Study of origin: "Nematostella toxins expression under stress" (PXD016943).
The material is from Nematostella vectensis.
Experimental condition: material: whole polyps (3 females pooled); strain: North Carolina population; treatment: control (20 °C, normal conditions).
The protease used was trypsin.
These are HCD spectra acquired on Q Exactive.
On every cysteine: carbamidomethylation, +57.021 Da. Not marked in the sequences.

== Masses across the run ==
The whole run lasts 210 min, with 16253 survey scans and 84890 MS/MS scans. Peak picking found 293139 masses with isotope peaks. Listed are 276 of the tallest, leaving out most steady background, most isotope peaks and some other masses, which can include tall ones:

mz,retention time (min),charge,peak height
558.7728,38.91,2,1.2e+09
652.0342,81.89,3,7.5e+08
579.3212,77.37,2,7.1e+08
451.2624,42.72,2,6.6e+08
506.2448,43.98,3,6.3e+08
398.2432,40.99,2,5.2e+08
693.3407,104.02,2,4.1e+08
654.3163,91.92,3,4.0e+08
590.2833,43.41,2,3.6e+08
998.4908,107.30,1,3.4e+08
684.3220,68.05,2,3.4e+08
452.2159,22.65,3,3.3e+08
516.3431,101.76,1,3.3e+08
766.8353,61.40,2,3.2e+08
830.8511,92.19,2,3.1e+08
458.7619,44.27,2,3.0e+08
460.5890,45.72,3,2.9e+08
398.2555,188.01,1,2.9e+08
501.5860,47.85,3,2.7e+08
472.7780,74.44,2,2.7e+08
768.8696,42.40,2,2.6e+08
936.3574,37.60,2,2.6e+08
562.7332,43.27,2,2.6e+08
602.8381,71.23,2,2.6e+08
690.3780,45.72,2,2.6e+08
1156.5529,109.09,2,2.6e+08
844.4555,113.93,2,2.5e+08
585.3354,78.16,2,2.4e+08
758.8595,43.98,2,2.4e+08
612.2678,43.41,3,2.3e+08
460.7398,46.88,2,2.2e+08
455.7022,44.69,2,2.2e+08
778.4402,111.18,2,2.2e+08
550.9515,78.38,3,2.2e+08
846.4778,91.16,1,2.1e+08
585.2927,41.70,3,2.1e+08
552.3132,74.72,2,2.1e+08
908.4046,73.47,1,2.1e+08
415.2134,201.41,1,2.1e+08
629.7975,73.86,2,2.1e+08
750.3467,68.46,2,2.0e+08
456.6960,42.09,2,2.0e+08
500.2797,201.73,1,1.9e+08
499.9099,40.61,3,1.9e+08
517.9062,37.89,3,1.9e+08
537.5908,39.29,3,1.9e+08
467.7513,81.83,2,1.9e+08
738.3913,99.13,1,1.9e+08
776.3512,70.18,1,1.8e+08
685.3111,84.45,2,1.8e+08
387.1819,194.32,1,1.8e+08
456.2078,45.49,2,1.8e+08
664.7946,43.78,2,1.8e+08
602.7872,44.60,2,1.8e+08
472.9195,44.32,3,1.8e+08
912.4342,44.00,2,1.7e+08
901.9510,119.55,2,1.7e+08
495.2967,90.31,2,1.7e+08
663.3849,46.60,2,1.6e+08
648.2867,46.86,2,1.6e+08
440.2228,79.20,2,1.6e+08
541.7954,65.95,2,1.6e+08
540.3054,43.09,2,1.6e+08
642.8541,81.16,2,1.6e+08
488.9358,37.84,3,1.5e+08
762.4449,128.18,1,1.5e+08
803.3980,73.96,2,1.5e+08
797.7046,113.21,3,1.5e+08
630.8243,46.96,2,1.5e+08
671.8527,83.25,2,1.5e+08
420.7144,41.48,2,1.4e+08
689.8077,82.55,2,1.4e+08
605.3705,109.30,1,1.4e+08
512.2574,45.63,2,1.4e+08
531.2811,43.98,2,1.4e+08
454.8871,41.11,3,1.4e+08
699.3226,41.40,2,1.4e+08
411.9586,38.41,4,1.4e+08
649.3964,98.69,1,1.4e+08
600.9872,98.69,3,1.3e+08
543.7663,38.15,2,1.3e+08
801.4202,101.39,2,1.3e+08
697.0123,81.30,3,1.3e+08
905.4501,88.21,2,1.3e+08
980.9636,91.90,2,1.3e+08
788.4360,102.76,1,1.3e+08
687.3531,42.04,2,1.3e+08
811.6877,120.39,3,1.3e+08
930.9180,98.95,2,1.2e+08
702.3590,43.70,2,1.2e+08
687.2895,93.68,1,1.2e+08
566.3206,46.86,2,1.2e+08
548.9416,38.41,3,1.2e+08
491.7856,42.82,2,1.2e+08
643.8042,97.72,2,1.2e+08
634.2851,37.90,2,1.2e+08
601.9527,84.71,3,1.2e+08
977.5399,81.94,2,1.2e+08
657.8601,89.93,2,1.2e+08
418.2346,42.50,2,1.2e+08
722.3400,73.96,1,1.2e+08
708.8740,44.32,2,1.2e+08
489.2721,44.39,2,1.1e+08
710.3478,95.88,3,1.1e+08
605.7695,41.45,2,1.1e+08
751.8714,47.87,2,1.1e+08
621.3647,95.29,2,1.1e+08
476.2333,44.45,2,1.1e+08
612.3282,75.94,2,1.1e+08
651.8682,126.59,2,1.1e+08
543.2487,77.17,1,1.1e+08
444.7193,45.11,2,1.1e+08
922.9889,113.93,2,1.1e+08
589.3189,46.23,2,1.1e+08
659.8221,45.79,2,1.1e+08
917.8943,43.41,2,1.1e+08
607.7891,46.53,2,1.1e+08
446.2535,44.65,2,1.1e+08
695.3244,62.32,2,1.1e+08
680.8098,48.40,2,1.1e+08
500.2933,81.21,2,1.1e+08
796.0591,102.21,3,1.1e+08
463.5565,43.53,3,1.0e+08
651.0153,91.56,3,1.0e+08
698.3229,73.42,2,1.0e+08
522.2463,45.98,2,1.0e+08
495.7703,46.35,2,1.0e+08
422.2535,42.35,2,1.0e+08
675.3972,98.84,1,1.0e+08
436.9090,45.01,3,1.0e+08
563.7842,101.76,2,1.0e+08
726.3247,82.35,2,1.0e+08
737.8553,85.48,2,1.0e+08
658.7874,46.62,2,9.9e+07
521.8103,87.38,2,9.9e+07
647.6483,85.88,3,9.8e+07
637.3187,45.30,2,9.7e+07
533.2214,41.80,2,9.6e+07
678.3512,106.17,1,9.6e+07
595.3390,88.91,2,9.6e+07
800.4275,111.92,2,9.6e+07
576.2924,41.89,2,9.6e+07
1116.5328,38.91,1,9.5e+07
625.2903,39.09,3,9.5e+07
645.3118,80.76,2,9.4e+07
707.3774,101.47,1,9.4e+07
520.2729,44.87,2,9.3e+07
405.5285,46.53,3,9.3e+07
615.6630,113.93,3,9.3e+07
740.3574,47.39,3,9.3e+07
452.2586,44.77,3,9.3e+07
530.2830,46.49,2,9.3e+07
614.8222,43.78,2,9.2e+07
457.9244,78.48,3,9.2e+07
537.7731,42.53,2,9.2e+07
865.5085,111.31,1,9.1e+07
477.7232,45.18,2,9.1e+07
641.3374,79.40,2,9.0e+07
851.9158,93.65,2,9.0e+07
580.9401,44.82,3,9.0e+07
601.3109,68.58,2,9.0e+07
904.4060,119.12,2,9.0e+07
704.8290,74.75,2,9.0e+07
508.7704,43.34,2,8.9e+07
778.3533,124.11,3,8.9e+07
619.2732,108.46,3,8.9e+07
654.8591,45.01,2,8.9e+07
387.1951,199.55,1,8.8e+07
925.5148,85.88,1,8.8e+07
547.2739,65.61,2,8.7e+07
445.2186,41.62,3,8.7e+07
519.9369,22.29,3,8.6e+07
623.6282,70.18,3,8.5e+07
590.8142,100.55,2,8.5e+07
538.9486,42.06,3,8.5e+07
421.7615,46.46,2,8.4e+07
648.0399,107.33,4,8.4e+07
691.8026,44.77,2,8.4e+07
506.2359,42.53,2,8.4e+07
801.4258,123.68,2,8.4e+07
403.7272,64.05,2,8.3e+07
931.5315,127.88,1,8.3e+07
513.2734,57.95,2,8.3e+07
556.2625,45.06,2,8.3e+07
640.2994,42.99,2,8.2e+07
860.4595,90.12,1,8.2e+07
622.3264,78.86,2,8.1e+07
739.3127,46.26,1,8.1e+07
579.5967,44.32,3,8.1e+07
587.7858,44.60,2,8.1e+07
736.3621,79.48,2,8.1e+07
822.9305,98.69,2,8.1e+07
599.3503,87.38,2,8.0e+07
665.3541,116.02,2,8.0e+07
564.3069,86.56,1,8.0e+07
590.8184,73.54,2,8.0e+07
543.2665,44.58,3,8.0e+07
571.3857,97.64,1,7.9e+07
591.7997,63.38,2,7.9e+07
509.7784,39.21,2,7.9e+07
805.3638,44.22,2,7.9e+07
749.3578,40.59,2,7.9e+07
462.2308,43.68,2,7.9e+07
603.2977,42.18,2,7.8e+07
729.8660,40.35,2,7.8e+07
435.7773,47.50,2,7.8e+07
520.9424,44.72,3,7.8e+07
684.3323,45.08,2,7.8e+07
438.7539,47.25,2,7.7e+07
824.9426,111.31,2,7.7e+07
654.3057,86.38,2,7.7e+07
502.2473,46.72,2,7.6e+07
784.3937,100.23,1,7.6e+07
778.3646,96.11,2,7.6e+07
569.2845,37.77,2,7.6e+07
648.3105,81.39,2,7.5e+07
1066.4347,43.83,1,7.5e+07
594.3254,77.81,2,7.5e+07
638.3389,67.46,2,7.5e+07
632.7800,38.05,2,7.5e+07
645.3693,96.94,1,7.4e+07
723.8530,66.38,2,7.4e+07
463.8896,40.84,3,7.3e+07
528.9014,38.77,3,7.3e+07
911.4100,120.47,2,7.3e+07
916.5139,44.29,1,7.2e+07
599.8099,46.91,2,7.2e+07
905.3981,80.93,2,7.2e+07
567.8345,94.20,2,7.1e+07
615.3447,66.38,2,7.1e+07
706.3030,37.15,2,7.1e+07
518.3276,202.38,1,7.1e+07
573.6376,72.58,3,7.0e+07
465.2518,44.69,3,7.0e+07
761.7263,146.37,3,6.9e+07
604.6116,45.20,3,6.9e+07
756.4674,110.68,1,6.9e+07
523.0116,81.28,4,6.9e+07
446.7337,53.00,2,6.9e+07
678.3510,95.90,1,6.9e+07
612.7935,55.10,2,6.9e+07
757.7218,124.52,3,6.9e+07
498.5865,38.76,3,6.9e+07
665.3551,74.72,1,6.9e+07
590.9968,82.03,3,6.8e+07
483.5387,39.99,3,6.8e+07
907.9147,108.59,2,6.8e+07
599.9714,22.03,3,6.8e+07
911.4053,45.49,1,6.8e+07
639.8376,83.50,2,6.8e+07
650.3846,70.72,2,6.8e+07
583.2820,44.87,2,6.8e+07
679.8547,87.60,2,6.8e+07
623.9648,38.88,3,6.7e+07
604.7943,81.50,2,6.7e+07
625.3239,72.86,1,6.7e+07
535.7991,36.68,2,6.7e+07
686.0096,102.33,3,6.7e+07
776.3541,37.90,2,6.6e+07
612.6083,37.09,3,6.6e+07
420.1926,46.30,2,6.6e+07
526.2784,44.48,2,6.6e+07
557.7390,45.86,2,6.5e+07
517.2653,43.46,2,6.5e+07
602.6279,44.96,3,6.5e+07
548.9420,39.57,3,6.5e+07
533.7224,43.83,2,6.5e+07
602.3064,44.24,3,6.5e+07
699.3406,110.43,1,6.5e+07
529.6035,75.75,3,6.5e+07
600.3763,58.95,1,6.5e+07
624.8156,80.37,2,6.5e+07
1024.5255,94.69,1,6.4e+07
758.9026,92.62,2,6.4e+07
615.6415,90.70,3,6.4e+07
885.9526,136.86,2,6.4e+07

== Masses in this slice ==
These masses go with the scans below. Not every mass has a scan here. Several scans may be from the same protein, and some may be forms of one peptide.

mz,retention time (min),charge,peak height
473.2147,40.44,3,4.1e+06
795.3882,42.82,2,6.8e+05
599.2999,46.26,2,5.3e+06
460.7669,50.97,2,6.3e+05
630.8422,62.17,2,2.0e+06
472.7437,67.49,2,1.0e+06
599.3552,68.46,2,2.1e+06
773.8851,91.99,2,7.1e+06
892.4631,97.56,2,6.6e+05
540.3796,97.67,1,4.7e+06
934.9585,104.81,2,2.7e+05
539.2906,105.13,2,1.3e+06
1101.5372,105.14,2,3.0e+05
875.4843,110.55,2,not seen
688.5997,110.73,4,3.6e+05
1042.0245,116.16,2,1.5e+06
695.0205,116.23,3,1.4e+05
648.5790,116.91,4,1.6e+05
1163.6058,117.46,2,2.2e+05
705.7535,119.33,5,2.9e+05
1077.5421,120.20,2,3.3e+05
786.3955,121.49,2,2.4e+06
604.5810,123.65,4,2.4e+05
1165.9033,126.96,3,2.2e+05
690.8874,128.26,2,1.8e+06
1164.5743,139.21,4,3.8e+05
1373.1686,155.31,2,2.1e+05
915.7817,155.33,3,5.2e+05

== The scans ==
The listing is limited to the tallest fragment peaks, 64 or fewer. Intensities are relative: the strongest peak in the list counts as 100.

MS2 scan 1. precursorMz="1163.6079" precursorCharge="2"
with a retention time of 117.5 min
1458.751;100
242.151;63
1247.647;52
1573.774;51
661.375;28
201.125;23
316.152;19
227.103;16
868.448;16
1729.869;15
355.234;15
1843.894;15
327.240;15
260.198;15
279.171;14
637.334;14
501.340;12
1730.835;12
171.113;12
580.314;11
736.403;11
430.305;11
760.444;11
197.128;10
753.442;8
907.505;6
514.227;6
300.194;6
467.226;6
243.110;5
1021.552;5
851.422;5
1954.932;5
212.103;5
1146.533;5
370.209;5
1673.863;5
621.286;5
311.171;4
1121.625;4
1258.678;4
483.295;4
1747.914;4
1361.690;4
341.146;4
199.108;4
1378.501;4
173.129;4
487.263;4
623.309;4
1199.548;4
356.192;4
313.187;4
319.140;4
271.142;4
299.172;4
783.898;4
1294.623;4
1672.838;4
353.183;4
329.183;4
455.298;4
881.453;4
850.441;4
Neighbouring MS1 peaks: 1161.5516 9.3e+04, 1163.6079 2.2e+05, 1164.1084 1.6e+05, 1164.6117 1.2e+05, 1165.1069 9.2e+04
Proposed peptide: GLAIQNGVDPNPENFVCAGIIK
Posterior probability: 0.99
From: AP-2 complex subunit alpha (NEMVEDRAFT_v1g236331, A7RH33)
Assigned peaks: {"260.198": "y2", "430.305": "y4", "501.340": "y5", "661.375": "y6", "760.444": "y7", "907.505": "y8", "1021.552": "y9", "1247.647": "y11", "1361.690": "y12", "1458.751": "y13", "1573.774": "y14", "1672.838": "y15", "1729.869": "y16", "1843.894": "y17", "171.113": "b2", "242.151": "b3", "355.234": "b4", "483.295": "b5", "868.448": "b9", "1954.932": "y18-NH3", "580.314": "b6-NH3", "637.334": "b7-NH3", "736.403": "b8-NH3", "850.441": "b9-H2O", "851.422": "b9-NH3", "327.240": "a4", "455.298": "a5", "199.108": "PE-CO internal", "212.103": "PN internal", "227.103": "PE internal", "243.110": "QN internal", "271.142": "NGV internal", "313.187": "AIQ internal", "341.146": "NPE internal", "356.192": "IQN internal"}

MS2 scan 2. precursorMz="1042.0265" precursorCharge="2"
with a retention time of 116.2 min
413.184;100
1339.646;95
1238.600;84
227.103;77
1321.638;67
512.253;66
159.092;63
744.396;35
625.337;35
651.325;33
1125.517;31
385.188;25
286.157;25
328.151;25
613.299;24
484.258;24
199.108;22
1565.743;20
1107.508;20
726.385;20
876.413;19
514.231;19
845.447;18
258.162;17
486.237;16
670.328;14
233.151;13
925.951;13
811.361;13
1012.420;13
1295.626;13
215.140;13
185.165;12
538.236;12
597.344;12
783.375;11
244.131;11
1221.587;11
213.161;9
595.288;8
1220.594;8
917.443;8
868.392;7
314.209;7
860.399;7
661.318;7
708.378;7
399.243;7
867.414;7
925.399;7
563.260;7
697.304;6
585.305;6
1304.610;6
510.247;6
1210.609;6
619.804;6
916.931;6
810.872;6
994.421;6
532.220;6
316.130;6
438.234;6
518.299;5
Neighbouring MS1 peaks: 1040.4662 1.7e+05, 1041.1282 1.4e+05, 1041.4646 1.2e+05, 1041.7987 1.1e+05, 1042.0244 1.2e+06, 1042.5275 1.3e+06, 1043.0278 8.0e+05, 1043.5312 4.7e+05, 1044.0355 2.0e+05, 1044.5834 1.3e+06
Proposed peptide: TNGQHICGGSLITPEWVLT
Posterior probability: 0.99
From: Peptidase S1 domain-containing protein (NEMVEDRAFT_v1g26281, A7S377)
Assigned peaks: {"233.151": "y2", "518.299": "y4", "744.396": "y6", "845.447": "y7", "538.236": "b5", "651.325": "b6", "811.361": "b7", "925.399": "b9", "1012.420": "b10", "1125.517": "b11", "563.260": "b11^2", "1238.600": "b12", "619.804": "b12^2", "1339.646": "b13", "670.328": "b13^2", "1565.743": "b15", "783.375": "b15^2", "876.413": "b16^2", "925.951": "b17^2", "215.140": "y2-H2O", "314.209": "y3-H2O", "726.385": "y6-H2O", "994.421": "b10-H2O", "1107.508": "b11-H2O", "1220.594": "b12-H2O", "1221.587": "b12-NH3", "1321.638": "b13-H2O", "661.318": "b13-H2O^2", "867.414": "b16-H2O^2", "917.443": "b17-NH3^2", "510.247": "a5", "1210.609": "a12", "185.165": "VL-CO internal", "199.108": "TP internal", "213.161": "VL internal", "227.103": "PE internal", "258.162": "WV-CO internal", "286.157": "WV internal", "316.130": "EW internal", "328.151": "TPE internal", "399.243": "WVL internal", "413.184": "PEW internal", "512.253": "PEWV internal", "514.231": "TPEW internal", "625.337": "PEWVL internal", "159.092": "imm. W"}

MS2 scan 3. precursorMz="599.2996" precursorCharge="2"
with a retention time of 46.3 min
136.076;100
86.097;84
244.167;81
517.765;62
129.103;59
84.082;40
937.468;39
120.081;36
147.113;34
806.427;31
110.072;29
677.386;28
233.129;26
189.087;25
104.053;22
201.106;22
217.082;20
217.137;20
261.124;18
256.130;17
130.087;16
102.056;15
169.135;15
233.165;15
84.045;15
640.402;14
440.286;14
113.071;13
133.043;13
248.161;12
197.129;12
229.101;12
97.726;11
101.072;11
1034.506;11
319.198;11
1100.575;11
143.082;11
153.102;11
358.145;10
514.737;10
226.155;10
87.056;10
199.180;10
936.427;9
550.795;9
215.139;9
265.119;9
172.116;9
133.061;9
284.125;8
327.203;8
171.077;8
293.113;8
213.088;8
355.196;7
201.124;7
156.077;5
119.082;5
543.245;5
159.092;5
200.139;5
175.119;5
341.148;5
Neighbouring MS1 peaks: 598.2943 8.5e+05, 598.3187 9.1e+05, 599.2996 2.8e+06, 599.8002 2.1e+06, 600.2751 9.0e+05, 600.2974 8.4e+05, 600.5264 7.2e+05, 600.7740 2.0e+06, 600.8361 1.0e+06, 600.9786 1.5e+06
Proposed peptide: YPMESGTIATK
Posterior probability: 0.99
From: AP-2 complex subunit alpha (NEMVEDRAFT_v1g236331, A7RH33)
Assigned peaks: {"147.113": "y1", "248.161": "y2", "319.198": "y3", "677.386": "y7", "806.427": "y8", "937.468": "y9", "517.765": "y10^2", "261.124": "b2", "129.103": "y1-H2O", "130.087": "y1-NH3", "233.129": "a2", "189.087": "ES-CO internal", "197.129": "TI-H2O internal", "201.106": "PM-CO internal", "215.139": "TI internal", "217.082": "ES internal", "229.101": "PM internal", "358.145": "PME internal", "84.045": "imm. E-H2O", "84.082": "imm. K-NH3", "86.097": "imm. L/I", "102.056": "imm. E", "104.053": "imm. M", "136.076": "imm. Y"}

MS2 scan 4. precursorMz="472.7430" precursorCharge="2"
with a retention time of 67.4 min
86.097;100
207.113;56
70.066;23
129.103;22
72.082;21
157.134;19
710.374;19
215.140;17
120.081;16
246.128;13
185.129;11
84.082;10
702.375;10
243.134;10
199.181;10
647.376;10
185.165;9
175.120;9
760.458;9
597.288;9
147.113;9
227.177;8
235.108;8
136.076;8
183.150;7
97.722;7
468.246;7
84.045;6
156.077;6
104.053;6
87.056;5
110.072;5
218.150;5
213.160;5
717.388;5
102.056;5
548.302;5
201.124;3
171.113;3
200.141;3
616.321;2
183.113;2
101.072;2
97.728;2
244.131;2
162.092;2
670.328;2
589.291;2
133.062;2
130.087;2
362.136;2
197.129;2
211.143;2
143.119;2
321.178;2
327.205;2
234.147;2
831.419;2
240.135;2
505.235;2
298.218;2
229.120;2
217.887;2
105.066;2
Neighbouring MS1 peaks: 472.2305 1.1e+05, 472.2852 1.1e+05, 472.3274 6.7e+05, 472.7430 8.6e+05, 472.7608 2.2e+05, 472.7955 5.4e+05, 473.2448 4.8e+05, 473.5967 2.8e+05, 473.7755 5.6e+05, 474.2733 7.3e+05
Proposed peptide: SFLESYAK
Posterior probability: 0.95
From: JmjC domain-containing protein (NEMVEDRAFT_v1g244906, A7SFI3)
Assigned peaks: {"147.113": "y1", "218.150": "y2", "468.246": "y4", "597.288": "y5", "710.374": "y6", "235.108": "b2", "129.103": "y1-H2O", "130.087": "y1-NH3", "200.141": "y2-H2O", "201.124": "y2-NH3", "207.113": "a2", "215.140": "LE-CO internal", "243.134": "LE internal", "84.045": "imm. E-H2O", "84.082": "imm. K-NH3", "86.097": "imm. L/I", "102.056": "imm. E", "120.081": "imm. F", "136.076": "imm. Y"}

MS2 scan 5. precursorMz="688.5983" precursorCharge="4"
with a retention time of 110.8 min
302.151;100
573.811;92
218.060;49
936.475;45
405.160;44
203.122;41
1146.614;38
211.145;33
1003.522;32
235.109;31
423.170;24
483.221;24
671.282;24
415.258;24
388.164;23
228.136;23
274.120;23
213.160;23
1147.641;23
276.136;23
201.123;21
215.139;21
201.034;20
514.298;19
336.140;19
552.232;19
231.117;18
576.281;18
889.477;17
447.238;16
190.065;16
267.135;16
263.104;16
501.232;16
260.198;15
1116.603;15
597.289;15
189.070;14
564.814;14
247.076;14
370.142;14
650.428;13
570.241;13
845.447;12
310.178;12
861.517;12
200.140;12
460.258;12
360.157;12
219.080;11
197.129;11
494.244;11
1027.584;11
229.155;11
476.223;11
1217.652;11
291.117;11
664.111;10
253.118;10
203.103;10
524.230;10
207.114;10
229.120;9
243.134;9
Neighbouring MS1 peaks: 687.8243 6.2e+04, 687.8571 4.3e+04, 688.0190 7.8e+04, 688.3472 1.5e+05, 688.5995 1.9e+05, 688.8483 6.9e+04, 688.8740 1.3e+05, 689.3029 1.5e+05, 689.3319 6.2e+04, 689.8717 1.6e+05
Proposed peptide: GCFQEALKEGDGQLTLNSLIEHYK at M+1
Posterior probability: 0.90
From: JmjC domain-containing protein (NEMVEDRAFT_v1g244906, A7SFI3)
Assigned peaks: {"310.178": "y2", "447.238": "y3", "576.281": "y4", "889.477": "y7", "1003.522": "y8", "1116.603": "y9", "1217.652": "y10", "218.060": "b2", "190.065": "a2"}

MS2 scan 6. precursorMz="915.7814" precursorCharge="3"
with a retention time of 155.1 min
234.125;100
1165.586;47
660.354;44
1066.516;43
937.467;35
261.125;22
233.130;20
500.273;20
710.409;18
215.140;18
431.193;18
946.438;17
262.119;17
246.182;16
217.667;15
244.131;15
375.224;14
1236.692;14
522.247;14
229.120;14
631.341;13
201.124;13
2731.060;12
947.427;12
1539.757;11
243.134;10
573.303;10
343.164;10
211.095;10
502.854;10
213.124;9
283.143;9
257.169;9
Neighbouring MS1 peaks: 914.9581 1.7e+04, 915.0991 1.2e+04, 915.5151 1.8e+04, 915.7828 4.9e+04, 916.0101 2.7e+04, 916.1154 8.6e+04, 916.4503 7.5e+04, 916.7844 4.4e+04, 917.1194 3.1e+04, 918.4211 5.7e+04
Proposed peptide: NFPAFDLWTDPYLVENYGDLEVK
Posterior probability: 0.90
From: JmjC domain-containing protein (NEMVEDRAFT_v1g244906, A7SFI3)
Assigned peaks: {"246.182": "y2", "375.224": "y3", "660.354": "y6", "937.467": "y8", "1066.516": "y9", "1165.586": "y10", "262.119": "b2", "234.125": "a2", "201.124": "DL-CO internal", "215.140": "LE-CO internal", "229.120": "DL internal", "233.130": "PY-CO internal", "243.134": "LE internal", "261.125": "PY internal", "343.164": "VEN internal", "431.193": "PAFD internal"}

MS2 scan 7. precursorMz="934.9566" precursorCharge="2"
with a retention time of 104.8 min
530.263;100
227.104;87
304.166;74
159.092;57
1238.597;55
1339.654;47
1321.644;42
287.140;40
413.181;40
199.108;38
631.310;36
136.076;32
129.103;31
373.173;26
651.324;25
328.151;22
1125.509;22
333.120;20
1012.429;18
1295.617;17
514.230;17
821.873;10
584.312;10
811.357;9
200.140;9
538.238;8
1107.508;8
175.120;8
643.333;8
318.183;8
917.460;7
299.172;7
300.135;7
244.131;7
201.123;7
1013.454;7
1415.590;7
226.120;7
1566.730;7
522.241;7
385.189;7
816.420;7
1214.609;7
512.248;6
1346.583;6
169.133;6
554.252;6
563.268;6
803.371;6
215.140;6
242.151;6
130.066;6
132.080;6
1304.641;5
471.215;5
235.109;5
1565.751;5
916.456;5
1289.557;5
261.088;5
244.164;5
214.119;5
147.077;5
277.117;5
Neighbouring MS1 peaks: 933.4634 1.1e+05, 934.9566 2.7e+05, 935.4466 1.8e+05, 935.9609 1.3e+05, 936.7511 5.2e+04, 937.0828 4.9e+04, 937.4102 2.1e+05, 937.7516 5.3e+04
Compared with scan 2, the neutral mass is about 214.14 Da lighter. Shared peaks include scan 2's b5, b6, b7, b10, b11, b12, b13 and b15. Moved by the same mass: scan 2's y4 to 304.166 (y2 here), y6 to 530.263 (y4 here), y7 to 631.310 (y5 here).
Proposed peptide: TNGQHICGGSLITPEWV
Posterior probability: 0.99
From: Peptidase S1 domain-containing protein (NEMVEDRAFT_v1g26281, A7S377)
Assigned peaks: {"304.166": "y2", "530.263": "y4", "631.310": "y5", "538.238": "b5", "651.324": "b6", "811.357": "b7", "1012.429": "b10", "1125.509": "b11", "1238.597": "b12", "1339.654": "b13", "1565.751": "b15", "512.248": "y4-H2O", "1107.508": "b11-H2O", "554.252": "b11-H2O^2", "1321.644": "b13-H2O", "199.108": "TP internal", "201.123": "SL internal", "215.140": "IT internal", "227.104": "PE internal", "328.151": "TPE internal", "413.181": "PEW internal", "514.230": "TPEW internal", "159.092": "imm. W"}

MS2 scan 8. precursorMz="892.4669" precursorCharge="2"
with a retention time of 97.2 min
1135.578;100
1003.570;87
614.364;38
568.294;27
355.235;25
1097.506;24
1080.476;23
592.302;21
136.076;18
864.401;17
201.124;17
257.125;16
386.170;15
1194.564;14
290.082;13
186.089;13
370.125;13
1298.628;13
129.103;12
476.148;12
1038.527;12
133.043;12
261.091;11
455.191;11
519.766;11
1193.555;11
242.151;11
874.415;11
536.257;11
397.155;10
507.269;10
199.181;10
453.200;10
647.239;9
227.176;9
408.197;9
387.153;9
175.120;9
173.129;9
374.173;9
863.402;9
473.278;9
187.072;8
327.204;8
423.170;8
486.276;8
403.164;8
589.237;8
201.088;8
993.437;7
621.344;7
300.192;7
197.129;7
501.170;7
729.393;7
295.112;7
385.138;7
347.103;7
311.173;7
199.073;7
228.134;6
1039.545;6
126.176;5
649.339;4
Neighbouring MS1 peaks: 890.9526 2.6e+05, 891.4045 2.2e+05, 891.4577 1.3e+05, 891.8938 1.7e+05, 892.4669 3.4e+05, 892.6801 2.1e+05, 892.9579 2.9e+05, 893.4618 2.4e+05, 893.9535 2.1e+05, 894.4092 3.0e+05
Proposed peptide: LLQMYPPPDDPAISAR
Posterior probability: 0.99
From: AP-2 complex subunit alpha (NEMVEDRAFT_v1g236331, A7RH33)
Assigned peaks: {"175.120": "y1", "614.364": "y6", "729.393": "y7", "1038.527": "y10", "519.766": "y10^2", "1135.578": "y11", "568.294": "y11^2", "227.176": "b2", "355.235": "b3", "486.276": "b4", "649.339": "b5", "199.181": "a2", "621.344": "a5", "423.170": "QMY internal", "536.257": "LQMY internal", "136.076": "imm. Y"}

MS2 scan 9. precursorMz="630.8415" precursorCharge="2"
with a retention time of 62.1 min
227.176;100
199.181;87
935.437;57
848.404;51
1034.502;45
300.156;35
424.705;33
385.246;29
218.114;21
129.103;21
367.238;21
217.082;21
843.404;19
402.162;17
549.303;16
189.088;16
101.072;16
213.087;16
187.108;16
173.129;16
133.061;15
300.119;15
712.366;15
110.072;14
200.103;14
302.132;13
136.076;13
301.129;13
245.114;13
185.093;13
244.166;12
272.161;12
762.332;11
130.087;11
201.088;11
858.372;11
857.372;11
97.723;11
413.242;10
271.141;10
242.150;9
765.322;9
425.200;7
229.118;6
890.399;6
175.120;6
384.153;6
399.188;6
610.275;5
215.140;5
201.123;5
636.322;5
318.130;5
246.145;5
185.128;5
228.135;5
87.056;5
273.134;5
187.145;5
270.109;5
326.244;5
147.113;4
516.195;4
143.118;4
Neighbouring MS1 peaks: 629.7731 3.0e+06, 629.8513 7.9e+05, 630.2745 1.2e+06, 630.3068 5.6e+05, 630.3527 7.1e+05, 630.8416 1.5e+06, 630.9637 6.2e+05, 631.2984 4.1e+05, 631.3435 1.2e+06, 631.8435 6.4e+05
Proposed peptide: LLVSPDTSDSVK
Posterior probability: 0.90
From: AP-2 complex subunit alpha (NEMVEDRAFT_v1g236331, A7RH33)
Assigned peaks: {"147.113": "y1", "636.322": "y6", "848.404": "y8", "424.705": "y8^2", "935.437": "y9", "1034.502": "y10", "227.176": "b2", "326.244": "b3", "129.103": "y1-H2O", "130.087": "y1-NH3", "199.181": "a2", "300.119": "SPD internal", "399.188": "VSPD internal", "516.195": "PDTSD internal"}

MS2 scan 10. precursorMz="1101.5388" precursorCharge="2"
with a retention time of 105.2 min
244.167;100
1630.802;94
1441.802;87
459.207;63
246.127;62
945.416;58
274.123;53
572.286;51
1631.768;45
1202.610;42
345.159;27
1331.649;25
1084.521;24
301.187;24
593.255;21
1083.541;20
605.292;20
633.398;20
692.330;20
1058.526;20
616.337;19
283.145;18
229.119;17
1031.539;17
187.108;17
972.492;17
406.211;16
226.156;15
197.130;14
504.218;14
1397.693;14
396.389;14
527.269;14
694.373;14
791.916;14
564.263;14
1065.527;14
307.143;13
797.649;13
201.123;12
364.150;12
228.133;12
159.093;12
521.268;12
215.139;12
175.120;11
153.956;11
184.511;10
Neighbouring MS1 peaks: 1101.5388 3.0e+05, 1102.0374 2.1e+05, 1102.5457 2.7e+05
Proposed peptide: CIANIGNQEMVDQLGSEVPK
Posterior probability: 0.90
From: AP-2 complex subunit alpha (NEMVEDRAFT_v1g236331, A7RH33)
Assigned peaks: {"244.167": "y2", "616.337": "y6", "972.492": "y9", "1202.610": "y11", "1331.649": "y12", "1630.802": "y15", "274.123": "b2", "345.159": "b3", "459.207": "b4", "572.286": "b5", "226.156": "y2-H2O", "246.127": "a2", "197.130": "VP internal", "201.123": "EV-CO internal", "228.133": "NI internal", "229.119": "EV internal"}

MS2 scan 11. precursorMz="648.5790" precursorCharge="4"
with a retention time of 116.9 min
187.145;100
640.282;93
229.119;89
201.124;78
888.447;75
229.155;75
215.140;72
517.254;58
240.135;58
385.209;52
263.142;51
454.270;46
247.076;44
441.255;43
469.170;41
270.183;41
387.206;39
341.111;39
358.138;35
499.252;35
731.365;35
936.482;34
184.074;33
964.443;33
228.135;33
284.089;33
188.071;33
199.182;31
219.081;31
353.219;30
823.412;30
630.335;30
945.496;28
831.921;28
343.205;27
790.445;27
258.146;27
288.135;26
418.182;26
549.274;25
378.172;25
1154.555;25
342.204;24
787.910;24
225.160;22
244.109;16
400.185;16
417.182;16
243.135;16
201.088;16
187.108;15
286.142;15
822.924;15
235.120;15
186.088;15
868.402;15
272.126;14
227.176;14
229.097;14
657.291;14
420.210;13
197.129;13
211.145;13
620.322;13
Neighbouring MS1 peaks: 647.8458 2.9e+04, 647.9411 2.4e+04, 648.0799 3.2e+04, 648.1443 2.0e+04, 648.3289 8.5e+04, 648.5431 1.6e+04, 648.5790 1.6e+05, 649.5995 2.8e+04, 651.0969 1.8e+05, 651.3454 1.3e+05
Proposed peptide: EGDGQLTLNSLIEHYKELEGSEK at M+2
Posterior probability: 0.60
From: JmjC domain-containing protein (NEMVEDRAFT_v1g244906, A7SFI3), if the peptide is right
Assigned peaks: {"420.210": "y4", "731.365": "y12^2", "787.910": "y13^2", "888.447": "y15^2", "630.335": "y16^3", "258.146": "y2-H2O", "936.482": "y16-NH3^2", "284.089": "b3-H2O", "341.111": "b4-H2O", "469.170": "b5-H2O"}

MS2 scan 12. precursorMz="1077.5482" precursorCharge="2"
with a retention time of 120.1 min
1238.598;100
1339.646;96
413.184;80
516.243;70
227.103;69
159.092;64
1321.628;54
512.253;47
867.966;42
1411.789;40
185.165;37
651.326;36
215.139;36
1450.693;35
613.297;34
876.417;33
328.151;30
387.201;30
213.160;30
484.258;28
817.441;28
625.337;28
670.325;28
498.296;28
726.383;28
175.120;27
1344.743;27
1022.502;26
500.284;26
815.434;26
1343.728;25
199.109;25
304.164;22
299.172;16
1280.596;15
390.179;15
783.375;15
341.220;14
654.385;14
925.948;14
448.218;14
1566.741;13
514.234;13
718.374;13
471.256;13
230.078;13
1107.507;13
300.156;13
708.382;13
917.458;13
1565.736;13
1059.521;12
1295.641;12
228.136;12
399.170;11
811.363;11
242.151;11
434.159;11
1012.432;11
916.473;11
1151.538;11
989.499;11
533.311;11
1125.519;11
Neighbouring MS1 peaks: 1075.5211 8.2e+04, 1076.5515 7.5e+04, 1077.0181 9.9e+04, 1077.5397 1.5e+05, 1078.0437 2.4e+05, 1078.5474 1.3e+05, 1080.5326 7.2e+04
Relative to scan 2, this peptide measures about 71.04 Da heavier. Shared peaks include scan 2's b11, b12, b13, b13^2, b15, b15^2, b16^2 and b17^2. Moved by the same mass: scan 2's y6 to 815.434 (y7 here), y7 to 916.473 (y8 here).
Proposed peptide: TNGQHICGGSLITPEWVLTA
Posterior probability: 0.99
From: Peptidase S1 domain-containing protein (NEMVEDRAFT_v1g26281, A7S377)
Assigned peaks: {"718.374": "y6", "815.434": "y7", "916.473": "y8", "1343.728": "y13", "651.326": "b6", "811.363": "b7", "1012.432": "b10", "1125.519": "b11", "1238.598": "b12", "1339.646": "b13", "670.325": "b13^2", "1565.736": "b15", "783.375": "b15^2", "876.417": "b16^2", "925.948": "b17^2", "1107.507": "b11-H2O", "1321.628": "b13-H2O", "328.151": "TPE internal", "413.184": "PEW internal", "512.253": "PEWV internal", "514.234": "TPEW internal", "625.337": "PEWVL internal", "726.383": "PEWVLT internal", "159.092": "imm. W", "1566.741": "b15 M+1"}

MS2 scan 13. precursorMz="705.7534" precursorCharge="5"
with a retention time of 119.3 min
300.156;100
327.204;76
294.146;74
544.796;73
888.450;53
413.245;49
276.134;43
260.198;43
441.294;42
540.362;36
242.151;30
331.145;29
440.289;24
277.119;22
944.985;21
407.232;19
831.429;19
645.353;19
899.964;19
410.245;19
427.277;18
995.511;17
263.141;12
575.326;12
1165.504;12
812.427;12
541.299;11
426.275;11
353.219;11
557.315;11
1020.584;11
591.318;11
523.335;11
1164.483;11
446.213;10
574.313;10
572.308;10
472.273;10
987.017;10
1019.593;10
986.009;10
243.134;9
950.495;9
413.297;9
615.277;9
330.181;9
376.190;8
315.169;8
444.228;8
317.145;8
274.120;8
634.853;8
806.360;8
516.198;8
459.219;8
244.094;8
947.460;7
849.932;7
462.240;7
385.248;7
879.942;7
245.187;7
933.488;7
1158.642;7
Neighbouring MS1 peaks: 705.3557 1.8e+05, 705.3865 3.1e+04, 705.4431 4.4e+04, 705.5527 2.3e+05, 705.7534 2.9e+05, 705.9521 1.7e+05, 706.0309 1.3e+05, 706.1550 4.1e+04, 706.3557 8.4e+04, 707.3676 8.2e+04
Proposed peptide: GCFQEALKEGDGQLTLNSLIEHYKELEGSEK at M+2
Posterior probability: 0.60
From: JmjC domain-containing protein (NEMVEDRAFT_v1g244906, A7SFI3), if the peptide is right
Assigned peaks: {"831.429": "y14^2", "888.450": "y15^2", "944.985": "y16^2", "995.511": "y17^2", "806.360": "b7", "879.942": "y15-NH3^2", "987.017": "y17-NH3^2", "459.219": "b8-NH3^2"}

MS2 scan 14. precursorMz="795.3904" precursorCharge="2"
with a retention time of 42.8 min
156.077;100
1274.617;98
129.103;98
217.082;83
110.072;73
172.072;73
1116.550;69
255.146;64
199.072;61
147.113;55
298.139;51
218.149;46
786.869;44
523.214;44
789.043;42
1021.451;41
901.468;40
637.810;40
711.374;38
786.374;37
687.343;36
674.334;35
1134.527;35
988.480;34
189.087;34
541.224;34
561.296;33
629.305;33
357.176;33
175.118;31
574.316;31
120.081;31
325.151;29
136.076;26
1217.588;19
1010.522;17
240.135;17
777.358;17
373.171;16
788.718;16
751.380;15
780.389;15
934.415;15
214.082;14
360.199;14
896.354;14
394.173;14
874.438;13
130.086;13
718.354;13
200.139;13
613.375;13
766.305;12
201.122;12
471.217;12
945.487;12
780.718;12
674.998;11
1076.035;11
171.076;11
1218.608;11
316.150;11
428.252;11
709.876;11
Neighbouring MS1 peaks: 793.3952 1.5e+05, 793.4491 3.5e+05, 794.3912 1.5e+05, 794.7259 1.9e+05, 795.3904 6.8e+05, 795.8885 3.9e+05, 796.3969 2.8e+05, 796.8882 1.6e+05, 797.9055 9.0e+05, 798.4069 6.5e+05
Proposed peptide: DTVGTGANYHNELAK
Posterior probability: 0.99
From: Vacuolar protein-sorting-associated protein 36 (NEMVEDRAFT_v1g87710, A7RNF5)
Assigned peaks: {"147.113": "y1", "218.149": "y2", "574.316": "y5", "711.374": "y6", "874.438": "y7", "988.480": "y8", "1116.550": "y10", "1217.588": "y11", "1274.617": "y12", "637.810": "y12^2", "687.343": "y13^2", "217.082": "b2", "316.150": "b3", "373.171": "b4", "129.103": "y1-H2O", "130.086": "y1-NH3", "200.139": "y2-H2O", "201.122": "y2-NH3", "629.305": "y12-NH3^2", "199.072": "b2-H2O", "298.139": "b3-H2O", "189.087": "a2", "786.374": "parent-H2O^2", "786.869": "parent-NH3^2", "357.176": "NEL internal", "110.072": "imm. H", "136.076": "imm. Y"}

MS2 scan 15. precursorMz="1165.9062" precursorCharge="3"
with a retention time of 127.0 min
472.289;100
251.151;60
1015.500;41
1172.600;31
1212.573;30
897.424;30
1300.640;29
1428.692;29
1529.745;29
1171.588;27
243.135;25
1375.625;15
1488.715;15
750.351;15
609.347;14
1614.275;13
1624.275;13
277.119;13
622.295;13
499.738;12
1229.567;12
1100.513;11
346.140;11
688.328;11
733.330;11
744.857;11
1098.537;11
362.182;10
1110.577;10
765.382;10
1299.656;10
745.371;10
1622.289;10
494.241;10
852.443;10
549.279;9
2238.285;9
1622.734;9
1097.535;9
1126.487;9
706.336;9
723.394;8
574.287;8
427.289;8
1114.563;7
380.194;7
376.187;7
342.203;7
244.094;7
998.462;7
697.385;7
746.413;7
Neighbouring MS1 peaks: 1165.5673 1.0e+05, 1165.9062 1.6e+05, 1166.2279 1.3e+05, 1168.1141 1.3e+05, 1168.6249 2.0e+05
Proposed peptide: HIENQQFTVDYLFESLTQEGVYENHPSIR at M+2
Posterior probability: 0.99
From: JmjC domain-containing protein (NEMVEDRAFT_v1g244906, A7SFI3)
Assigned peaks: {"472.289": "y4", "609.347": "y5", "723.394": "y6", "852.443": "y7", "1015.500": "y8", "1114.563": "y9", "1171.588": "y10", "1300.640": "y11", "1428.692": "y12", "1529.745": "y13", "765.382": "y13^2", "1622.289": "y27^2", "251.151": "b2", "380.194": "b3", "494.241": "b4", "622.295": "b5", "750.351": "b6", "897.424": "b7", "998.462": "b8", "499.738": "b8^2", "1097.535": "b9", "549.279": "b9^2", "1212.573": "b10", "1375.625": "b11", "688.328": "b11^2", "1488.715": "b12", "744.857": "b12^2", "706.336": "y12-NH3^2", "362.182": "b3-H2O", "733.330": "b6-NH3", "243.135": "IE internal", "244.094": "EN internal", "277.119": "FE internal", "1098.537": "b9 M+1", "1172.600": "y10 M+1"}

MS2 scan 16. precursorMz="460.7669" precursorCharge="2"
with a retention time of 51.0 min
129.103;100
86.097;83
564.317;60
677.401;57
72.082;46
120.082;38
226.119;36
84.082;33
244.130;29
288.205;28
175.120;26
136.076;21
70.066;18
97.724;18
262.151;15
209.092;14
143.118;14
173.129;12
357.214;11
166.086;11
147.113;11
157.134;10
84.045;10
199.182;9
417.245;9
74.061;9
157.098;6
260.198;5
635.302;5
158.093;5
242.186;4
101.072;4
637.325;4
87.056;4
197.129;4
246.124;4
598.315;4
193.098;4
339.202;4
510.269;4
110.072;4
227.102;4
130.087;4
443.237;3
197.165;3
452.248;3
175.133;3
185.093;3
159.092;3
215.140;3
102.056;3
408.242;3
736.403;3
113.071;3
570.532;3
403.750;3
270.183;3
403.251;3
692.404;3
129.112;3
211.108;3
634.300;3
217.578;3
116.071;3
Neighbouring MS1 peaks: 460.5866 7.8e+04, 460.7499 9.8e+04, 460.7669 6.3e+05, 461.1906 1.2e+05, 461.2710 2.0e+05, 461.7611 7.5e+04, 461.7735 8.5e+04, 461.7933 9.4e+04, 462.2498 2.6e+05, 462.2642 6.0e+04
Proposed peptide: DKIFEIR
Posterior probability: 0.99
From: JmjC domain-containing protein (NEMVEDRAFT_v1g244906, A7SFI3)
Assigned peaks: {"175.120": "y1", "288.205": "y2", "417.245": "y3", "564.317": "y4", "677.401": "y5", "339.202": "y5^2", "403.251": "y6^2", "244.130": "b2", "357.214": "b3", "158.093": "y1-NH3", "226.119": "b2-H2O", "227.102": "b2-NH3", "452.248": "parent-NH3^2", "242.186": "KI internal", "84.045": "imm. E-H2O", "84.082": "imm. K-NH3", "86.097": "imm. L/I", "102.056": "imm. E", "120.082": "imm. F", "129.112": "imm. R", "403.750": "y6^2 M+1"}

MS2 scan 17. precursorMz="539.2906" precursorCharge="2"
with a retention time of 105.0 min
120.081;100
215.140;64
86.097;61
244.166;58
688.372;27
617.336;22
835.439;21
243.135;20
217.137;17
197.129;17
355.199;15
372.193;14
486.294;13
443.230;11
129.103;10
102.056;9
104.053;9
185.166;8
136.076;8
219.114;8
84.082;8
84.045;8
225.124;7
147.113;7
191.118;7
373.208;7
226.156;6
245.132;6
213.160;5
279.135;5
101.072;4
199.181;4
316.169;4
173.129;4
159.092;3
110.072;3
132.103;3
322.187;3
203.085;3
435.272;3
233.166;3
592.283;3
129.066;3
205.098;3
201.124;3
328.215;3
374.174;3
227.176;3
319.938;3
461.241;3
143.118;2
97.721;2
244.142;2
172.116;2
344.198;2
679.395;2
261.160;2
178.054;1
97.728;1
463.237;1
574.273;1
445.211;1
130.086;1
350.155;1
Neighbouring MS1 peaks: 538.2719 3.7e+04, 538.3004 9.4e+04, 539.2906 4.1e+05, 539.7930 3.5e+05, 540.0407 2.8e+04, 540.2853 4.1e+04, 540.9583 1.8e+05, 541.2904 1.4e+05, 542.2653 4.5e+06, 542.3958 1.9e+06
Proposed peptide: ELFAMLEPK
Posterior probability: 0.99
From: JmjC domain-containing protein (NEMVEDRAFT_v1g244906, A7SFI3)
Assigned peaks: {"147.113": "y1", "244.166": "y2", "373.208": "y3", "486.294": "y4", "617.336": "y5", "688.372": "y6", "835.439": "y7", "243.135": "b2", "461.241": "b4", "592.283": "b5", "129.103": "y1-H2O", "130.086": "y1-NH3", "226.156": "y2-H2O", "355.199": "y3-H2O", "225.124": "b2-H2O", "372.193": "b3-H2O", "443.230": "b4-H2O", "574.273": "b5-H2O", "102.056": "a1", "215.140": "a2", "191.118": "FA-CO internal", "203.085": "AM internal", "217.137": "ML-CO internal", "219.114": "FA internal", "233.166": "LF-CO internal", "245.132": "ML internal", "261.160": "LF internal", "316.169": "AML internal", "350.155": "FAM internal", "374.174": "MLE internal", "445.211": "AMLE internal", "463.237": "LFAM internal", "84.045": "imm. E-H2O", "84.082": "imm. K-NH3", "86.097": "imm. L/I", "104.053": "imm. M", "120.081": "imm. F"}

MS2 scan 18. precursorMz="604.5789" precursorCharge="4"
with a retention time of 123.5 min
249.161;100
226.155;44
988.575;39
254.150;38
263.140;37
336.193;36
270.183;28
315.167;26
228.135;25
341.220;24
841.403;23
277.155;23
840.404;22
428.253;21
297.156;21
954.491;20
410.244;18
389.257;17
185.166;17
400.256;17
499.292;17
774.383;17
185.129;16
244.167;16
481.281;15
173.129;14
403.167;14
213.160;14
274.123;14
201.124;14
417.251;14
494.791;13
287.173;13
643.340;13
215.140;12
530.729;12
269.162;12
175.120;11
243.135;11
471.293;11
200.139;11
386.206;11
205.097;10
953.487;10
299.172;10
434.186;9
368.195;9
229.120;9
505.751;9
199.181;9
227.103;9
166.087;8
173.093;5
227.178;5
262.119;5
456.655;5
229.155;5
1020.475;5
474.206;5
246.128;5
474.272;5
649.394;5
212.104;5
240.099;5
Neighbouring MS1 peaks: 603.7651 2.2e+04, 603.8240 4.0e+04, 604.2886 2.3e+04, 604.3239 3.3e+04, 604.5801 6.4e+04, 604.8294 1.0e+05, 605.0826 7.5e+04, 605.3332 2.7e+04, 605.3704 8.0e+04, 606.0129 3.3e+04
Proposed peptide: YIATQEEVDKHLPEILELFK
Posterior probability: 0.60
From: JmjC domain-containing protein (NEMVEDRAFT_v1g244906, A7SFI3), if the peptide is right
Assigned peaks: {"649.394": "y5", "988.575": "y8", "494.791": "y8^2", "277.155": "b2", "389.257": "y3-H2O", "249.161": "a2"}

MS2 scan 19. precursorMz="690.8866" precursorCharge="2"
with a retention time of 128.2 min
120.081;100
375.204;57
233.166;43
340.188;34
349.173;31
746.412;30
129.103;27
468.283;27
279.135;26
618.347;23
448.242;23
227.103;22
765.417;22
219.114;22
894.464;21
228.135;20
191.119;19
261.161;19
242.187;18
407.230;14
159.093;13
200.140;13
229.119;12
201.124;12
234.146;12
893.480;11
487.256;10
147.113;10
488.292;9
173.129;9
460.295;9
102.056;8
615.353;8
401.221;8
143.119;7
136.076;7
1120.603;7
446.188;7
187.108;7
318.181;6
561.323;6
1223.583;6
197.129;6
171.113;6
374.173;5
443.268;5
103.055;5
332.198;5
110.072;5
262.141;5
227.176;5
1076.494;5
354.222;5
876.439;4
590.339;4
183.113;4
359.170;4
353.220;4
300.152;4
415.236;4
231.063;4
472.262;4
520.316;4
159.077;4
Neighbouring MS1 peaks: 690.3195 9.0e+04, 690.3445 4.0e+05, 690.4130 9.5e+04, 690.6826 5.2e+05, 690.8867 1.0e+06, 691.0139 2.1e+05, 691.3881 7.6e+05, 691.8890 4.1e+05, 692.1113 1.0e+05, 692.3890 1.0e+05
Proposed peptide: FINLFPEIKPY
Posterior probability: 0.99
From: AP-2 complex subunit alpha (NEMVEDRAFT_v1g236331, A7RH33)
Assigned peaks: {"279.135": "y2", "407.230": "y3", "520.316": "y4", "746.412": "y6", "893.480": "y7", "1120.603": "y9", "261.161": "b2", "375.204": "b3", "488.292": "b4", "233.166": "a2", "460.295": "a4", "340.188": "PEI internal", "374.173": "FPE internal", "468.283": "PEIK internal", "487.256": "LFPE internal", "102.056": "imm. E", "120.081": "imm. F", "136.076": "imm. Y"}

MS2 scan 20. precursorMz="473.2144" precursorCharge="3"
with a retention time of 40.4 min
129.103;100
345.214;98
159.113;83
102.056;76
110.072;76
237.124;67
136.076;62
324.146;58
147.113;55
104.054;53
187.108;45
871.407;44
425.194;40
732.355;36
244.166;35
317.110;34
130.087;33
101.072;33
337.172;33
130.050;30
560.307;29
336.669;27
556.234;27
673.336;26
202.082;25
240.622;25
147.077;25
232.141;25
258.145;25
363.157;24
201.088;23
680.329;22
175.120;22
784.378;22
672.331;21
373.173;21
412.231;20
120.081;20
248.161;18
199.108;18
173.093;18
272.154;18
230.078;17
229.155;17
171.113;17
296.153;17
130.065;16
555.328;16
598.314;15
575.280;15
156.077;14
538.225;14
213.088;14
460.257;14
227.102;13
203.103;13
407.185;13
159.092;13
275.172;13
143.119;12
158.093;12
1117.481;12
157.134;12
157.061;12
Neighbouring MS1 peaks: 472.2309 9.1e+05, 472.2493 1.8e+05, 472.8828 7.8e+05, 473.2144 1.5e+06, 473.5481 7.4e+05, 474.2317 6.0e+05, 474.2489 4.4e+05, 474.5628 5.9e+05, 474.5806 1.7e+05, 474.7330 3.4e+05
Proposed peptide: VSNDMSGEWHQK
Posterior probability: 0.99
From: JmjC domain-containing protein (NEMVEDRAFT_v1g244906, A7SFI3)
Assigned peaks: {"147.113": "y1", "275.172": "y2", "412.231": "y3", "598.314": "y4", "784.378": "y6", "871.407": "y7", "1117.481": "y9", "187.108": "b2", "129.103": "y1-H2O", "130.087": "y1-NH3", "258.145": "y2-NH3", "159.113": "a2", "317.110": "SND internal", "101.072": "imm. Q", "102.056": "imm. E", "104.054": "imm. M", "110.072": "imm. H", "159.092": "imm. W"}

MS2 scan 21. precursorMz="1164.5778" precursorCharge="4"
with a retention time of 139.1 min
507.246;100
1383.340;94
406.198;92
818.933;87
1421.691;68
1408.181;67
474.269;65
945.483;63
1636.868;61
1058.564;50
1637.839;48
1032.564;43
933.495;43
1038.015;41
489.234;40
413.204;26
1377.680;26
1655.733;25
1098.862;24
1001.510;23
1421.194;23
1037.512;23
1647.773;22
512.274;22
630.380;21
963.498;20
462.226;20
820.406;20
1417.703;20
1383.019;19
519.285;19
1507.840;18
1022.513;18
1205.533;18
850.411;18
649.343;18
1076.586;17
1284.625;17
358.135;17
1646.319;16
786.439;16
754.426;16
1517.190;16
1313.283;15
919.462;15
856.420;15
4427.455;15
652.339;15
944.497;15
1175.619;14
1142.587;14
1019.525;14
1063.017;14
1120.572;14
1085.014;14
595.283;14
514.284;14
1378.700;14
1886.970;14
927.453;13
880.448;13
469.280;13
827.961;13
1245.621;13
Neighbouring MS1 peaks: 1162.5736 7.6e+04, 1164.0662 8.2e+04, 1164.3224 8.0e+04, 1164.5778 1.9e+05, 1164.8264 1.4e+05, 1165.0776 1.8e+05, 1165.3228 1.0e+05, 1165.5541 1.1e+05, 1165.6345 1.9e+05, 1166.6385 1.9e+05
Proposed peptide: LEYTPLSDVNMVWTYPGHGPQTMGNLDPFELKDNYLQEIK at M+2
Posterior probability: 0.50
Also possible: LEYTPLSDVNMVWTYPGHGPQTMGN(deam)LDPFELKDNYLQEIK at M+1, probability 0.05
Deamidation and a 13C precursor both add about 1 Da.
From: JmjC domain-containing protein (NEMVEDRAFT_v1g244906, A7SFI3), if the peptide is right
Assigned peaks (first sequence): {"630.380": "y5", "1022.513": "y8", "1636.868": "y13", "818.933": "y13^2", "1421.194": "y25^2", "1646.319": "y28^2", "1245.621": "y32^3", "1383.019": "y36^3", "406.198": "b3", "507.246": "b4", "489.234": "b4-H2O", "413.204": "PLSD internal", "512.274": "PLSDV internal", "1421.691": "y25^2 M+1"}

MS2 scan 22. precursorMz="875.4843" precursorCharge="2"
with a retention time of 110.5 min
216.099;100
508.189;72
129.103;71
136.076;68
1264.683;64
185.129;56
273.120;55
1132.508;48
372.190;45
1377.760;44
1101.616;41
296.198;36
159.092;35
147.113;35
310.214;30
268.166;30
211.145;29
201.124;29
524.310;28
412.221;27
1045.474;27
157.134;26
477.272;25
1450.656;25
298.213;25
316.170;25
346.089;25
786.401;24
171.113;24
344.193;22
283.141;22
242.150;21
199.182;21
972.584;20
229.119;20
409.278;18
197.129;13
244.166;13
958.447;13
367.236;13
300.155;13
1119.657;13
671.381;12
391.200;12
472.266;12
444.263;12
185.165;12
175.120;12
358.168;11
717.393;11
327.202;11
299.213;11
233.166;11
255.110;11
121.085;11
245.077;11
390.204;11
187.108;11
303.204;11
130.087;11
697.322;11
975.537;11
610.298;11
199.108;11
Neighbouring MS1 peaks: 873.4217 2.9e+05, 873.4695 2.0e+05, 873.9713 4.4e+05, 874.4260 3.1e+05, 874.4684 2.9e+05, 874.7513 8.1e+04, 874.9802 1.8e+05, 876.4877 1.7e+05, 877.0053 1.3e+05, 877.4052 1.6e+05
Proposed peptide: NTGVLYESDIIQIGVK at M+1
Posterior probability: 0.99
From: AP-2 complex subunit alpha (NEMVEDRAFT_v1g236331, A7RH33)
Assigned peaks: {"147.113": "y1", "303.204": "y3", "972.584": "y9", "1101.616": "y10", "1264.683": "y11", "1377.760": "y12", "216.099": "b2", "273.120": "b3", "372.190": "b4", "129.103": "y1-H2O", "130.087": "y1-NH3", "255.110": "b3-H2O", "344.193": "a4", "136.076": "imm. Y"}

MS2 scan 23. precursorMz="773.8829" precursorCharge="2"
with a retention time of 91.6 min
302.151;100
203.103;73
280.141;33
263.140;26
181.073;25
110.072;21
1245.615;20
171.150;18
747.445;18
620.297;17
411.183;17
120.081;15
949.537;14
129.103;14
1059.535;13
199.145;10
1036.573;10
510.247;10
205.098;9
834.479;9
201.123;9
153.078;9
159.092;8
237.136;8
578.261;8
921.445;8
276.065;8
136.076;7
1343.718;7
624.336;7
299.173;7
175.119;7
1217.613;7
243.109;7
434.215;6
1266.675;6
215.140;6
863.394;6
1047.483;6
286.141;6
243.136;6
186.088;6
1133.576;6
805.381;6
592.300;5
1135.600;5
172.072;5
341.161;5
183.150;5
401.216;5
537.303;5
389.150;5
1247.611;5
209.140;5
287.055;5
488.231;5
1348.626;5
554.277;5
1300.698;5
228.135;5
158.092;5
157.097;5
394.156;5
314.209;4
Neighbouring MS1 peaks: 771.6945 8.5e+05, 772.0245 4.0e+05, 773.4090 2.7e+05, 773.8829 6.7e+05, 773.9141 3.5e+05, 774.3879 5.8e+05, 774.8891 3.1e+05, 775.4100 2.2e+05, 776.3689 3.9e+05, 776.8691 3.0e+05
Proposed peptide: VVNGANAPQHAWPW
Posterior probability: 0.55
From: Peptidase S1 domain-containing protein (NEMVEDRAFT_v1g26281, A7S377), if the peptide is right
Assigned peaks: {"205.098": "y1", "302.151": "y2", "488.231": "y3", "921.445": "y7", "1348.626": "y12", "199.145": "b2", "1059.535": "b11", "1245.615": "b12", "171.150": "a2", "1217.613": "a12", "243.109": "NGA internal", "434.215": "APQH internal", "620.297": "PQHAW internal", "110.072": "imm. H", "159.092": "imm. W"}

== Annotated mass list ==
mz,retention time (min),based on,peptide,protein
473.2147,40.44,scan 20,VSNDMSGEWHQK,JmjC domain-containing protein (A7SFI3)
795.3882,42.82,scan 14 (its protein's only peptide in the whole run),DTVGTGANYHNELAK,Vacuolar protein-sorting-associated protein 36 (A7RNF5) (rests on one peptide)
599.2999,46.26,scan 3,YPMESGTIATK,AP-2 complex subunit alpha (A7RH33)
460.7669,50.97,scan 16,DKIFEIR,JmjC domain-containing protein (A7SFI3)
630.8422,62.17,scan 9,LLVSPDTSDSVK,AP-2 complex subunit alpha (A7RH33)
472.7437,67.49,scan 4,SFLESYAK,JmjC domain-containing protein (A7SFI3)
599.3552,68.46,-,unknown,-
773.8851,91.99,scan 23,VVNGANAPQHAWPW (uncertain),"Peptidase S1 domain-containing protein (A7S377), if the peptide is right"
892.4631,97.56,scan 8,LLQMYPPPDDPAISAR,AP-2 complex subunit alpha (A7RH33)
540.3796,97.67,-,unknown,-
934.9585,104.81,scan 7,TNGQHICGGSLITPEWV,Peptidase S1 domain-containing protein (A7S377)
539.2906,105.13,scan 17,ELFAMLEPK,JmjC domain-containing protein (A7SFI3)
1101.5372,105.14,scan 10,CIANIGNQEMVDQLGSEVPK,AP-2 complex subunit alpha (A7RH33)
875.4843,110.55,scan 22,NTGVLYESDIIQIGVK at M+1,AP-2 complex subunit alpha (A7RH33)
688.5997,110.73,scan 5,GCFQEALKEGDGQLTLNSLIEHYK at M+1,JmjC domain-containing protein (A7SFI3)
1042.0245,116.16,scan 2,TNGQHICGGSLITPEWVLT,Peptidase S1 domain-containing protein (A7S377)
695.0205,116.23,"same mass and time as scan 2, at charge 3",TNGQHICGGSLITPEWVLT,Peptidase S1 domain-containing protein (A7S377)
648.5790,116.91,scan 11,EGDGQLTLNSLIEHYKELEGSEK at M+2 (uncertain),"JmjC domain-containing protein (A7SFI3), if the peptide is right"
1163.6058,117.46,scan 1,GLAIQNGVDPNPENFVCAGIIK,AP-2 complex subunit alpha (A7RH33)
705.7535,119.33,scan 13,GCFQEALKEGDGQLTLNSLIEHYKELEGSEK at M+2 (uncertain),"JmjC domain-containing protein (A7SFI3), if the peptide is right"
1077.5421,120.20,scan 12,TNGQHICGGSLITPEWVLTA,Peptidase S1 domain-containing protein (A7S377)
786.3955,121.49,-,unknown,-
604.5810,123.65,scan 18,YIATQEEVDKHLPEILELFK (uncertain),"JmjC domain-containing protein (A7SFI3), if the peptide is right"
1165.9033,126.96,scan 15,HIENQQFTVDYLFESLTQEGVYENHPSIR at M+2,JmjC domain-containing protein (A7SFI3)
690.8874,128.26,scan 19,FINLFPEIKPY,AP-2 complex subunit alpha (A7RH33)
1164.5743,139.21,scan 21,LEYTPLSDVNMVWTYPGHGPQTMGNLDPFELKDNYLQEIK at M+2 (uncertain),"JmjC domain-containing protein (A7SFI3), if the peptide is right"
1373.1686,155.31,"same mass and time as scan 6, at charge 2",NFPAFDLWTDPYLVENYGDLEVK,JmjC domain-containing protein (A7SFI3)
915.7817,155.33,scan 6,NFPAFDLWTDPYLVENYGDLEVK,JmjC domain-containing protein (A7SFI3)

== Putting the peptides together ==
- Scans 1, 3, 8, 9, 10, 19 and 22: 7 peptides of AP-2 complex subunit alpha (NEMVEDRAFT_v1g236331, A7RH33). These scans cover residues 133-164, 263-278, 547-557, 716-731, 862-872 and 877-898 of its 943 residues.
- Scans 2, 7 and 12: 3 peptides of Peptidase S1 domain-containing protein (NEMVEDRAFT_v1g26281, A7S377). These scans cover residues 21-40 of its 210 residues. Scan 23 may belong here too.
- Scans 4, 5, 6, 15, 16, 17 and 20: 7 peptides of JmjC domain-containing protein (NEMVEDRAFT_v1g244906, A7SFI3). These scans cover residues 20-26, 73-95, 119-126, 327-355, 416-439, 450-458 and 484-495 of its 526 residues. Scans 11, 13, 18 and 21 may belong here too.